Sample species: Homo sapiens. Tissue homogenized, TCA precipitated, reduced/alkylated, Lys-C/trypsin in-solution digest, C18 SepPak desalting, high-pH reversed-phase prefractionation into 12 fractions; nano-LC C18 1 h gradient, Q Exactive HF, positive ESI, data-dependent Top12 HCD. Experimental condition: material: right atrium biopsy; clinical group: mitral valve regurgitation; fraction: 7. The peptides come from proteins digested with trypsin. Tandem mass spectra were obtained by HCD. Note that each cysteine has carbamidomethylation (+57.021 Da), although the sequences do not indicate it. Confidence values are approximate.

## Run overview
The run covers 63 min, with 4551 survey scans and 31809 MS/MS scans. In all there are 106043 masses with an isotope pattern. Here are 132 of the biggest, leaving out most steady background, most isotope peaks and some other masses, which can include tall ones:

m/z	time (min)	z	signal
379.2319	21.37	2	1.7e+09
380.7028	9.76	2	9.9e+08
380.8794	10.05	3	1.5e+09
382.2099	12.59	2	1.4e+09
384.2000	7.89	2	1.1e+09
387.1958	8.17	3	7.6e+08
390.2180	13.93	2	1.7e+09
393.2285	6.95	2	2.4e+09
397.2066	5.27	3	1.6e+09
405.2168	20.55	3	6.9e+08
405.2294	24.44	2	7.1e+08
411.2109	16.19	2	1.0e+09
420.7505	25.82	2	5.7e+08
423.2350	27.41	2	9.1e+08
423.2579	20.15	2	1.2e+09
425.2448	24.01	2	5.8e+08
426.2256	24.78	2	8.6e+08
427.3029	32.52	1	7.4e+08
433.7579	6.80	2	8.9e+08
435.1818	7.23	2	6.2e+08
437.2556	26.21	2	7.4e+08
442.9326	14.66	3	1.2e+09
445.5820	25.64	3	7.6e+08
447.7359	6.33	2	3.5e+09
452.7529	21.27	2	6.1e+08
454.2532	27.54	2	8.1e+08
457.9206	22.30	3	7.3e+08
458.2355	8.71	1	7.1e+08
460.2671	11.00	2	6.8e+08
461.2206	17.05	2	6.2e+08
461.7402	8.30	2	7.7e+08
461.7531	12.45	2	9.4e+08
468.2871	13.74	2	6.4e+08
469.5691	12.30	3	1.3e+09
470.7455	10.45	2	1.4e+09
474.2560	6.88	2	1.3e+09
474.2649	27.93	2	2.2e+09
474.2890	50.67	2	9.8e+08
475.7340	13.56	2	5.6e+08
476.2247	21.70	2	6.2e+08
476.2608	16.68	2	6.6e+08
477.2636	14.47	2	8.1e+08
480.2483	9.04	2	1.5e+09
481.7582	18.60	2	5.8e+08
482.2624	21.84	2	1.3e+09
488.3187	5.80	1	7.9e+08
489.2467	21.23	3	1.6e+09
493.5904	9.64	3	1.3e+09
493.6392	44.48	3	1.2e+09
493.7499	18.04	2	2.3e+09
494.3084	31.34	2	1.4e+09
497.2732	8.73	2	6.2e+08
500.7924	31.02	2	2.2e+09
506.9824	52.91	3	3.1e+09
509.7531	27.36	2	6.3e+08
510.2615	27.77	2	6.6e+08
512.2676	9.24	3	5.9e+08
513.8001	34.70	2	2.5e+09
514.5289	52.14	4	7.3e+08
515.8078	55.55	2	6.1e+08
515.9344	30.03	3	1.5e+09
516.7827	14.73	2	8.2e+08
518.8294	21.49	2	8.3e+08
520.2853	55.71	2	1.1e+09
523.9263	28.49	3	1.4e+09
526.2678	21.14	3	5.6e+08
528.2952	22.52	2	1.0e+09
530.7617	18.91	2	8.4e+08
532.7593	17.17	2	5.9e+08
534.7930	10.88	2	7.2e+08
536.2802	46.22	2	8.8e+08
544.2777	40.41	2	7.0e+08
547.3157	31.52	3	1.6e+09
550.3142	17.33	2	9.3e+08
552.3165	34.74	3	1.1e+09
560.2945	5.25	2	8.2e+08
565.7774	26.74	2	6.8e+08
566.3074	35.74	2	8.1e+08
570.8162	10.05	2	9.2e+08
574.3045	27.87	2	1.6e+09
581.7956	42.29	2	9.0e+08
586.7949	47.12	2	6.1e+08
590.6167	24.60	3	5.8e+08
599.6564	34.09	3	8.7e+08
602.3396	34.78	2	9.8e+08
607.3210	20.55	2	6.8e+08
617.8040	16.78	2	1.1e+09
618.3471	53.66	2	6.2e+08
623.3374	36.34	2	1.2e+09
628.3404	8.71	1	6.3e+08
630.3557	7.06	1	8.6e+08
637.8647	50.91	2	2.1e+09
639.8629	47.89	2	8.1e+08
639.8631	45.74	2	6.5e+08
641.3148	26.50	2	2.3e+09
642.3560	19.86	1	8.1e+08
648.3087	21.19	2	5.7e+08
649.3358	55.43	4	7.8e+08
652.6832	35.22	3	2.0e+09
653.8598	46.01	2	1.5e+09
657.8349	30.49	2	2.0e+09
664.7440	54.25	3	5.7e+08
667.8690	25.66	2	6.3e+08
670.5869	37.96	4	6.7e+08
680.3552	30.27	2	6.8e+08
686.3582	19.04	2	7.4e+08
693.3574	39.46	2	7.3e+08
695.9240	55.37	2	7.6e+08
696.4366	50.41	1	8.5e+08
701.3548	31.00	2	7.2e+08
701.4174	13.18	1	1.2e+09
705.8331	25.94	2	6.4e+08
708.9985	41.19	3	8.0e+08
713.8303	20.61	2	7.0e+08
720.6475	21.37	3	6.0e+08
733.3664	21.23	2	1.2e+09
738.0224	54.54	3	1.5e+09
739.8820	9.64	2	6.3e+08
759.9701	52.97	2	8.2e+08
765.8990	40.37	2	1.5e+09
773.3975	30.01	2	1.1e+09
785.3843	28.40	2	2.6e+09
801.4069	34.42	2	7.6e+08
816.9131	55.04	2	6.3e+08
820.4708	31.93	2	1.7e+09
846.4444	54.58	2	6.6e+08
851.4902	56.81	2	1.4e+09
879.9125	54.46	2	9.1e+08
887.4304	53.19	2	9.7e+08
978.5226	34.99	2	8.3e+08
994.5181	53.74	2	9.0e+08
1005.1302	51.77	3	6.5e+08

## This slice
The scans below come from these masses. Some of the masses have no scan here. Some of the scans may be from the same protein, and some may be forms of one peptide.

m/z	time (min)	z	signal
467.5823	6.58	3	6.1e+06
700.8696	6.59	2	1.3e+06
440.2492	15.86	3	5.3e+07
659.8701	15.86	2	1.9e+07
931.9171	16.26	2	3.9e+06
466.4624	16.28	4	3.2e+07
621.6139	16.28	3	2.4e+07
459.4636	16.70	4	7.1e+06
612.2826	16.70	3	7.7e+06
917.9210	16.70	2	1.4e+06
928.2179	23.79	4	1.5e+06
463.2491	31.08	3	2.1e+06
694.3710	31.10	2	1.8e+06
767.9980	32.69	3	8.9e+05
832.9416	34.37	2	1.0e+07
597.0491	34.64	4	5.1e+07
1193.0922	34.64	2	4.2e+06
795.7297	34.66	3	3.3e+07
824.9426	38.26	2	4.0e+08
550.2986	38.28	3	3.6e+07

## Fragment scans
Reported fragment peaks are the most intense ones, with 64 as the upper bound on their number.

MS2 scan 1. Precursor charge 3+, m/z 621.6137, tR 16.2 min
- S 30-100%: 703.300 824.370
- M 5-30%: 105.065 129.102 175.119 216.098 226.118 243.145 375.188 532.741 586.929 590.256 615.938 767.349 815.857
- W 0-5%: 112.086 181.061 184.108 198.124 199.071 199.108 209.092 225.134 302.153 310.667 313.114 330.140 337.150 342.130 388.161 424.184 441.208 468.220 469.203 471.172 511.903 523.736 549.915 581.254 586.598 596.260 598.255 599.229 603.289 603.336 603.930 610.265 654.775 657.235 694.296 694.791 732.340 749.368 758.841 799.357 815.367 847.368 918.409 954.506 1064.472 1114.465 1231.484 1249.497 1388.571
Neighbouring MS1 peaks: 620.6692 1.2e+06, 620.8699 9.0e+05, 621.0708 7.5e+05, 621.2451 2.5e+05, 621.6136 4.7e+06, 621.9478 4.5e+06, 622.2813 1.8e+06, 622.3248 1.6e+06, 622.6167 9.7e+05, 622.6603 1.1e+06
Hits:
  SQNKPEDEADEW(+31.99)ARR (prob. 0.85)
  something else (prob. 0.15)
From: LIM domain-binding protein 3 (LDB3, O75112)
Peak annotations:
112.086 immonium R-NH3
175.119 y1
199.071 b2-NH3
216.098 b2
243.145 int. NK
302.153 y4-NH3 2+
310.667 y4 2+
313.114 b3-NH3
330.140 b3
342.130 int. PED
375.188 y5 2+
424.184 y6-NH3 2+
441.208 b4-NH3
468.220 y7 2+
471.172 int. PEDE
511.903 y12 3+
523.736 y8-H2O 2+
532.741 y8 2+
549.915 y13 3+
581.254 y9-H2O 2+
590.256 y9 2+
615.938 prec-NH3 3+
654.775 y10 2+
657.235 int. PEDEAD
694.296 y11-H2O 2+
694.791 y11-NH3 2+
703.300 y11 2+
732.340 y5-NH3
749.368 y5
758.841 y12-NH3 2+
767.349 y12 2+
799.357 b7
815.367 y13-H2O 2+
815.857 y13-NH3 2+
824.370 y13 2+
847.368 y6-NH3
918.409 y7-NH3
1064.472 y8
1114.465 b10
1388.571 y11-NH3

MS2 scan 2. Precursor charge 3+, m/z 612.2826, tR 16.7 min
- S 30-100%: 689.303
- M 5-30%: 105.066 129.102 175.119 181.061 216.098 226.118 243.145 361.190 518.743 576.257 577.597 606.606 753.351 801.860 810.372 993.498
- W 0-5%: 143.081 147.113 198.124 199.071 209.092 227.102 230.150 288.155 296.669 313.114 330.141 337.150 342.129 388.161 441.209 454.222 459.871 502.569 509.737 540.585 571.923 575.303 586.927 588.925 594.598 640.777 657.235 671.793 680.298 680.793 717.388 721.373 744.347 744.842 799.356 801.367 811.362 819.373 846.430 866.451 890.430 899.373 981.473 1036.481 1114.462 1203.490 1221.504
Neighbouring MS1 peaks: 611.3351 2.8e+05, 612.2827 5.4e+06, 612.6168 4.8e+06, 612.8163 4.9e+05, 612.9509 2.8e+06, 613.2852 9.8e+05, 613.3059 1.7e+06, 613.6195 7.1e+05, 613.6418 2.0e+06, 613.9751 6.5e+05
Compared with scan 1, the neutral mass is about 27.99 Da lighter. The peaks in common include scan 1's b2, b3, b7, b10 and y1. Moved by the same mass, divided by the ion's charge: that scan's y4 2+ to 296.669, y5 to 721.373, y5 2+ to 361.190, y7 2+ to 454.222, y8 to 1036.481.
Hits:
  SQNKPEDEADEW(+3.99)ARR (prob. 0.85)
  something else (prob. 0.15)
From: LIM domain-binding protein 3 (LDB3, O75112)
Peak annotations:
175.119 y1
199.071 b2-NH3
209.092 int. PE-H2O
216.098 b2
227.102 int. PE
243.145 int. NK
288.155 y4-NH3 2+
296.669 y4 2+
313.114 b3-NH3
330.141 b3
342.129 int. PED
361.190 y5 2+
441.209 b4-NH3
454.222 y7 2+
502.569 y12 3+
509.737 y8-H2O 2+
518.743 y8 2+
540.585 y13 3+
575.303 y4-NH3
576.257 y9 2+
606.606 prec-NH3 3+
640.777 y10 2+
657.235 int. PEDEAD
680.298 y11-H2O 2+
680.793 y11-NH3 2+
689.303 y11 2+
721.373 y5
744.347 y12-H2O 2+
744.842 y12-NH3 2+
753.351 y12 2+
799.356 b7
801.367 y13-H2O 2+
801.860 y13-NH3 2+
810.372 y13 2+
819.373 y6-NH3
1036.481 y8
1114.462 b10

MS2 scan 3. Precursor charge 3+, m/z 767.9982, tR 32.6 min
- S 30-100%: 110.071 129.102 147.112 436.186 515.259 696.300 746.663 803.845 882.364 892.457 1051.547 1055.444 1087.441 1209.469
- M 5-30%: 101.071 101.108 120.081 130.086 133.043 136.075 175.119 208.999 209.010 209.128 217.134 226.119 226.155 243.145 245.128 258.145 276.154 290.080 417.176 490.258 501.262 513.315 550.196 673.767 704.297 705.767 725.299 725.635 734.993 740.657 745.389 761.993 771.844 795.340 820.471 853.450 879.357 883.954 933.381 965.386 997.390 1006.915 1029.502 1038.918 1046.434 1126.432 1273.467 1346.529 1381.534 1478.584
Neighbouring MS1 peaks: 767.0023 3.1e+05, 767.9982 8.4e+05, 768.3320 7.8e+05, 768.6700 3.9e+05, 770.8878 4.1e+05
Hits:
  KPFGN(+0.98)SLFHM(+15.99)EDGEPYCEK (prob. 0.98)
From: LIM domain-binding protein 3 (LDB3, O75112)
Peak annotations:
101.108 a1
110.071 immonium H
120.081 immonium F
129.102 y1-H2O
130.086 y1-NH3
133.043 immonium C(cam)
136.075 immonium Y
147.112 y1
209.128 b2-NH3
217.134 int. PF-CO
226.155 b2
245.128 int. PF
258.145 y2-H2O
276.154 y2
290.080 int. CE
417.176 int. PFGN(+0.98)
436.186 y3
515.259 b9 2+
550.196 int. EPYC
673.767 y11-CH4SO 2+
696.300 y5
705.767 y11 2+
725.299 y18 3+
725.635 y18 3+ iso1
745.389 b7
746.663 prec-CH4SO 3+
761.993 prec-H2O 3+
803.845 b14 2+
879.357 y14 2+
882.364 y7
892.457 b8
933.381 y16-CH4SO 2+
965.386 y16 2+
997.390 y8
1006.915 y17-CH4SO 2+
1038.918 y17 2+
1055.444 y18-CH4SO 2+
1087.441 y18 2+
1126.432 y9
1209.469 y10-CH4SO
1273.467 y10
1346.529 y11-CH4SO

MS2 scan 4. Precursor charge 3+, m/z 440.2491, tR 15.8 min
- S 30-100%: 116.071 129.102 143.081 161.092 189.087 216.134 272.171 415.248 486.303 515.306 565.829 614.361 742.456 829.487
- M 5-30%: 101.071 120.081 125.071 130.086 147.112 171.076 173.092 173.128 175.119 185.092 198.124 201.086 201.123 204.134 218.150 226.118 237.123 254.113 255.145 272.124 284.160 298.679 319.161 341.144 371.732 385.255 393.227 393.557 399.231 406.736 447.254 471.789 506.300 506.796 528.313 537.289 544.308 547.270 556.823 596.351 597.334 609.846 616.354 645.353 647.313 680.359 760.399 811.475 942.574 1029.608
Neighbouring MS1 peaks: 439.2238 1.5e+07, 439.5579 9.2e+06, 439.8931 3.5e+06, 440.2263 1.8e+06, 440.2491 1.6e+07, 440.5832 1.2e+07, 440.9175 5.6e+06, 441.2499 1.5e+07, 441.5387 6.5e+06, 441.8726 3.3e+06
Hits:
  STTSISKQTLPR (prob. 0.99)
From: LIM domain-binding protein 3 (LDB3, O75112)
Peak annotations:
101.071 immonium Q
161.092 a2
171.076 b2-H2O
173.128 int. SI-CO
175.119 y1
189.087 b2
198.124 int. SK-H2O
201.123 int. SI
216.134 int. SK
255.145 y2-NH3
272.124 b3-H2O
272.171 y2
298.679 y5-H2O 2+
371.732 y6 2+
385.255 y3
406.736 y7-NH3 2+
415.248 y7 2+
471.789 y8 2+
486.303 y4
506.300 y9-H2O 2+
506.796 y9-NH3 2+
515.306 y9 2+
556.823 y10-H2O 2+
565.829 y10 2+
596.351 y5-H2O
597.334 y5-NH3
614.361 y5
616.354 y11 2+
742.456 y6
811.475 y7-H2O
829.487 y7
942.574 y8
1029.608 y9

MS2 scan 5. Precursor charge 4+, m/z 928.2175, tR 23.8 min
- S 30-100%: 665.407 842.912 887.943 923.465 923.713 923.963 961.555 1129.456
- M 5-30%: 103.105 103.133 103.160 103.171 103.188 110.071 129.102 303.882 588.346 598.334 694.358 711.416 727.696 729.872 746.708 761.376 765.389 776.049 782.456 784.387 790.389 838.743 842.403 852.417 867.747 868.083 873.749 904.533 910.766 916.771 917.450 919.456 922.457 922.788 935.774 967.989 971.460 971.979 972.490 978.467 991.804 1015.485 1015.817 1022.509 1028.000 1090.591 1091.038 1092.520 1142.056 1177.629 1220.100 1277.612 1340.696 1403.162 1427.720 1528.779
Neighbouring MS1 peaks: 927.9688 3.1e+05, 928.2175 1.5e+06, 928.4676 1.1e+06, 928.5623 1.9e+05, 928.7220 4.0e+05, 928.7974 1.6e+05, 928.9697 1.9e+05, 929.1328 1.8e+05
Hits:
  RSRPQASSYSPAVAASSAPATHTSYSEGPAAPAPKPR via the M+1 peak (prob. 0.90)
From: a variant or close relative of LIM domain-binding protein 3 (LDB3, O75112)
Peak annotations:
110.071 immonium H
665.407 y6
694.358 b13 2+
727.696 b22 3+
729.872 b14 2+
761.376 b23 3+
765.389 b15 2+
790.389 b24 3+
852.417 b17 2+
873.749 b26 3+
887.943 b18 2+
904.533 y9
916.771 b27 3+
919.456 y18 2+
923.465 prec-H2O 4+
923.713 prec-NH3 4+
923.963 prec-NH3 4+ iso1
935.774 b28 3+
961.555 y10
967.989 y19 2+
971.979 b20 2+
991.804 b30 3+
1015.485 b31 3+
1015.817 b31 3+ iso1
1022.509 b21 2+
1090.591 y11
1091.038 b22 2+
1177.629 y12
1340.696 y13
1403.162 b28 2+
1427.720 y14
1528.779 y15

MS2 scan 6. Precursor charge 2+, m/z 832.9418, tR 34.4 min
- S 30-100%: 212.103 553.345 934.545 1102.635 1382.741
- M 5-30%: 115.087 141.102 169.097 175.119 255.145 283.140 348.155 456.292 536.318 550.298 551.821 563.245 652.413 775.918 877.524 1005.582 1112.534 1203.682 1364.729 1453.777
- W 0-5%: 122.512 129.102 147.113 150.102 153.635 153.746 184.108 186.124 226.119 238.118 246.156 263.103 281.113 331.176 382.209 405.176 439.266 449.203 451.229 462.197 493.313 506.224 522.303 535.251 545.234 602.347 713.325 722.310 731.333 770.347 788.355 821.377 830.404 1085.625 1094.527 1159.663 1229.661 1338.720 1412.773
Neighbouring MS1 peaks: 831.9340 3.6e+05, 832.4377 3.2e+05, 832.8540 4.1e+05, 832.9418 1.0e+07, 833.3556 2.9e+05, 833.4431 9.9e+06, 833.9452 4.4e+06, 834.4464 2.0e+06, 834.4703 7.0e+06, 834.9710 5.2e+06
Hits: unknown

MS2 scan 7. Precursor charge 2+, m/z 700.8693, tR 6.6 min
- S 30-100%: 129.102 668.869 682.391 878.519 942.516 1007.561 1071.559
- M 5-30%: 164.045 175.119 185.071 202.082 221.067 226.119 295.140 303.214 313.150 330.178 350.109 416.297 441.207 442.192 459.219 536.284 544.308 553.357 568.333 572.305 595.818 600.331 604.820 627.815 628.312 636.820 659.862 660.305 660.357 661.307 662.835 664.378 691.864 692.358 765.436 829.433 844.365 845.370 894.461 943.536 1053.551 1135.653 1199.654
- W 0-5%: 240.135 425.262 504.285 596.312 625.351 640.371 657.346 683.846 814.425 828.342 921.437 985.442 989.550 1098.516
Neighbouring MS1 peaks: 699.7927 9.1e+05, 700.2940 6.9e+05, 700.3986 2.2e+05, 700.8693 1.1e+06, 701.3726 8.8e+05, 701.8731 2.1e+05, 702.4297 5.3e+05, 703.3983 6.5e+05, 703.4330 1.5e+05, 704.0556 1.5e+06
Hits:
  SNKEIM(+15.99)EHIRK (prob. 0.99)
From: Small ribosomal subunit protein mS25 (MRPS25, P82663)
Peak annotations:
129.102 y1-H2O
202.082 b2
303.214 y2
313.150 b3-NH3
330.178 b3
416.297 y3
441.207 b4-H2O
442.192 b4-NH3
459.219 b4
504.285 y8-CH4SO 2+
536.284 y8 2+
544.308 a5
553.357 y4
568.333 y9-CH4SO 2+
572.305 b5
600.331 y9 2+
625.351 y10-CH4SO 2+
627.815 b10 2+
628.312 b10 2+ iso1
657.346 y10 2+
668.869 prec-CH4SO 2+
691.864 prec-H2O 2+
692.358 prec-NH3 2+
765.436 y6-CH4SO
829.433 y6
878.519 y7-CH4SO
921.437 b8-CH4SO
942.516 y7
985.442 b8
1007.561 y8-CH4SO
1053.551 y8-H2O
1071.559 y8
1098.516 b9
1135.653 y9-CH4SO
1199.654 y9

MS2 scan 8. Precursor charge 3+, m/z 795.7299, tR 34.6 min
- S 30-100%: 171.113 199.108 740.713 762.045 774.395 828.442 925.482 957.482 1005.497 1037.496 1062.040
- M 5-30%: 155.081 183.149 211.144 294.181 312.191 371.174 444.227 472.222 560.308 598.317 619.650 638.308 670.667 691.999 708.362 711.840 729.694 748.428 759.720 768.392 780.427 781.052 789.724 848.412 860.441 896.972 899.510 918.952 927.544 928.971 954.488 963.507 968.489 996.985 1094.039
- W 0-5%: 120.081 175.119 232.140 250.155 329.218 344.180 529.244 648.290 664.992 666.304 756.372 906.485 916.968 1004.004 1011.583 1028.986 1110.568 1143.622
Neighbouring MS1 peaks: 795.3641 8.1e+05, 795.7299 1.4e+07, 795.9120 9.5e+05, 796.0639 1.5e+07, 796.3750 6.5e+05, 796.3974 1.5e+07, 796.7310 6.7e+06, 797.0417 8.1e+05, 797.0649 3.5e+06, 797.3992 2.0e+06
Hits:
  TPLCGHCNNVIRGPFLVAM(+15.99)GR (prob. 0.99)
From: LIM domain-binding protein 3 (LDB3, O75112)
Peak annotations:
120.081 immonium F
171.113 a2
175.119 y1
199.108 b2
232.140 y2
294.181 b3-H2O
312.191 b3
371.174 int. PLC
444.227 a4
472.222 b4
529.244 b5
560.308 y10 2+
638.308 a6
648.290 b6-H2O
666.304 b6
691.999 y18 3+
711.840 b12 2+
729.694 y19 3+
748.428 y14-CH4SO 2+
762.045 y20 3+
774.395 prec-CH4SO 3+
780.427 y14 2+
789.724 prec-H2O 3+
828.442 y15-CH4SO 2+
860.441 y15 2+
896.972 y16-CH4SO 2+
899.510 y9-CH4SO
906.485 y8
918.952 b16 2+
925.482 y17-CH4SO 2+
928.971 y16 2+
957.482 y17 2+
963.507 y9
968.489 b17 2+
1004.004 b18 2+
1005.497 y18-CH4SO 2+
1028.986 y18-NH3 2+
1037.496 y18 2+
1062.040 y19-CH4SO 2+
1094.039 y19 2+

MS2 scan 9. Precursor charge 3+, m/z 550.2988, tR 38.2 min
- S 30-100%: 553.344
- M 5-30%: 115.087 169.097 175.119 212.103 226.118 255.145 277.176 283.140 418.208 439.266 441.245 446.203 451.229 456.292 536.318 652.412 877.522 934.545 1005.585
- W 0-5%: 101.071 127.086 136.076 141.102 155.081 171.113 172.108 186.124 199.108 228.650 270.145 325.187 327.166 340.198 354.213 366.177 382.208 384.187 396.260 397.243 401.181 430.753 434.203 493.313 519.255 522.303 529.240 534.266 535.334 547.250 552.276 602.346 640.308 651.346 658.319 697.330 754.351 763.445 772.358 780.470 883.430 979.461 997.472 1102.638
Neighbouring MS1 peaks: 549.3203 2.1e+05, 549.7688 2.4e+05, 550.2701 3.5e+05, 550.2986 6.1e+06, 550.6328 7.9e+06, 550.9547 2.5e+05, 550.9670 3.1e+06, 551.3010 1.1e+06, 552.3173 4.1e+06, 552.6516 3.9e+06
Hits:
  GGPAYTPAGPQVPPLAR (prob. 0.99)
From: LIM domain-binding protein 3 (LDB3, O75112)
Peak annotations:
101.071 immonium Q
127.086 int. GP-CO
136.076 immonium Y
141.102 int. PA-CO
155.081 int. GP
169.097 int. PA
171.113 int. TP-CO
175.119 y1
199.108 int. TP
212.103 b3
226.118 int. PQ
228.650 y4 2+
255.145 a4
270.145 int. TPA
277.176 y5 2+
283.140 b4
325.187 int. PQV
327.166 int. TPAG
382.208 int. GPQV
418.208 a5
430.753 y8-NH3 2+
439.266 y8 2+
446.203 b5
451.229 int. PAGPQ
456.292 y4
519.255 a6
529.240 b6-H2O
536.318 y5-NH3
547.250 b6
553.344 y5
602.346 y12 2+
652.412 y6
697.330 b8-H2O
754.351 b9-H2O
763.445 y7-NH3
772.358 b9
780.470 y7
877.522 y8
934.545 y9
979.461 b11-H2O
997.472 b11
1005.585 y10
1102.638 y11

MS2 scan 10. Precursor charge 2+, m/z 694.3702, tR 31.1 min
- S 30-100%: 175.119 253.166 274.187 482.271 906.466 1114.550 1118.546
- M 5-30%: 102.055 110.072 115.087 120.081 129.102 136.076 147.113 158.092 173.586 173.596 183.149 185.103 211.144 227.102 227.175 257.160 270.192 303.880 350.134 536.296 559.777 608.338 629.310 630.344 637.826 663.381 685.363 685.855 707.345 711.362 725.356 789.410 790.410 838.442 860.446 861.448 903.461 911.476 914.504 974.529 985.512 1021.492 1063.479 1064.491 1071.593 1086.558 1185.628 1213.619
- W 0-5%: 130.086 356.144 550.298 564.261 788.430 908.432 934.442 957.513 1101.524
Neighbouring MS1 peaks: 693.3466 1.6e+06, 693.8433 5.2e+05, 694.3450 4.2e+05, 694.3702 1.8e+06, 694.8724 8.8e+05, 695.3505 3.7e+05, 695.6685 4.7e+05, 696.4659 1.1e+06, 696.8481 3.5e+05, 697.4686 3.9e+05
Hits:
  IRPDNELFEVR (prob. 0.99)
From: Golgin subfamily A member 1 (GOLGA1, Q92805)
Peak annotations:
102.055 immonium E
120.081 immonium F
158.092 y1-NH3
175.119 y1
253.166 b2-NH3
257.160 y2-NH3
270.192 b2
274.187 y2
482.271 b4
550.298 y4
559.777 y9 2+
629.310 y10-NH3 2+
637.826 y10 2+
663.381 y5
685.363 prec-H2O 2+
685.855 prec-NH3 2+
707.345 b6-H2O
725.356 b6
838.442 b7
906.466 y7
957.513 a8
985.512 b8
1021.492 y8
1086.558 a9
1101.524 y9-NH3
1114.550 b9
1118.546 y9
1185.628 a10
1213.619 b10

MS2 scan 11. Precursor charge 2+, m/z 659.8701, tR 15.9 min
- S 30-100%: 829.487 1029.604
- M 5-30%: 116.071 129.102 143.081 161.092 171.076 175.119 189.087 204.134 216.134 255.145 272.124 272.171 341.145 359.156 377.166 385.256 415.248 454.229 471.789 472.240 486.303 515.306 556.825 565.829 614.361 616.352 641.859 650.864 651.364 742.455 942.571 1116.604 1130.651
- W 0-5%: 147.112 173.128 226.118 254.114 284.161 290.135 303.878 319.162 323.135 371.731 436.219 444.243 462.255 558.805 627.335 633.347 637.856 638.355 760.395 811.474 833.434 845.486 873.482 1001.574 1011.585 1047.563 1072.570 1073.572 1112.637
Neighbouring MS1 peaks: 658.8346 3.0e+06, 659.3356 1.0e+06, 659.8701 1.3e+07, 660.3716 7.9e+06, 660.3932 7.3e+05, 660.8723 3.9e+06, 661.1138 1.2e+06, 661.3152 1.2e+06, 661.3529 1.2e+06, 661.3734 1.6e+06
The same neutral mass as scan 4, in a different charge state and at about the same time. The peaks in common include that scan's y7, y7 2+, y8, y8 2+, y9, y9 2+, y10 2+ and y11 2+.
Hits:
  STTSISKQTLPR (prob. 0.99)
From: LIM domain-binding protein 3 (LDB3, O75112)
Peak annotations:
161.092 a2
171.076 b2-H2O
175.119 y1
189.087 b2
216.134 int. SK
255.145 y2-NH3
272.124 b3-H2O
272.171 y2
290.135 b3
359.156 b4-H2O
371.731 y6 2+
377.166 b4
385.256 y3
415.248 y7 2+
471.789 y8 2+
472.240 b5-H2O
486.303 y4
515.306 y9 2+
556.825 y10-H2O 2+
565.829 y10 2+
614.361 y5
616.352 y11 2+
650.864 prec-H2O 2+
651.364 prec-H2O 2+ iso1
742.455 y6
811.474 y7-H2O
829.487 y7
833.434 b8
942.571 y8
1011.585 y9-H2O
1029.604 y9
1047.563 b10
1112.637 y10-H2O
1130.651 y10

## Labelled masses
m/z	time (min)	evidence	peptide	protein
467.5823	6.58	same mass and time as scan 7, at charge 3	SNKEIM(+15.99)EHIRK	MRPS25
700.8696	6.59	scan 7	SNKEIM(+15.99)EHIRK	MRPS25
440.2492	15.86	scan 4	STTSISKQTLPR	LDB3
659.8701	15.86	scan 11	STTSISKQTLPR	LDB3
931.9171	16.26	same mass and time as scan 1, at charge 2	SQNKPEDEADEW(+31.99)ARR	LDB3
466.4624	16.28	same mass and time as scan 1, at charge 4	SQNKPEDEADEW(+31.99)ARR	LDB3
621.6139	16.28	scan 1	SQNKPEDEADEW(+31.99)ARR	LDB3
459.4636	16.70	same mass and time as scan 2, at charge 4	SQNKPEDEADEW(+3.99)ARR	LDB3
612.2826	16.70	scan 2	SQNKPEDEADEW(+3.99)ARR	LDB3
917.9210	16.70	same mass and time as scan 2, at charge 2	SQNKPEDEADEW(+3.99)ARR	LDB3
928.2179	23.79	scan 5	RSRPQASSYSPAVAASSAPATHTSYSEGPAAPAPKPR via the M+1 peak	a variant or close relative of LDB3
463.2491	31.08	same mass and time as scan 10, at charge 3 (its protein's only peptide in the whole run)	IRPDNELFEVR	GOLGA1 (rests on one peptide)
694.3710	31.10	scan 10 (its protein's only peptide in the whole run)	IRPDNELFEVR	GOLGA1 (rests on one peptide)
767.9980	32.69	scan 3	KPFGN(+0.98)SLFHM(+15.99)EDGEPYCEK	LDB3
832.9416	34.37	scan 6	unassigned	-
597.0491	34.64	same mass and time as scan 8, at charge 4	TPLCGHCNNVIRGPFLVAM(+15.99)GR	LDB3
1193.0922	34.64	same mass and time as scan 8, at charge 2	TPLCGHCNNVIRGPFLVAM(+15.99)GR	LDB3
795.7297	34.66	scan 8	TPLCGHCNNVIRGPFLVAM(+15.99)GR	LDB3
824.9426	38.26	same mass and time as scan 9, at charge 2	GGPAYTPAGPQVPPLAR	LDB3
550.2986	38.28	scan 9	GGPAYTPAGPQVPPLAR	LDB3

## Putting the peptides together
- Scans 1, 2, 3, 4, 5, 8, 9 and 11: 6 peptides of LIM domain-binding protein 3 (LDB3, O75112) or of its close relatives.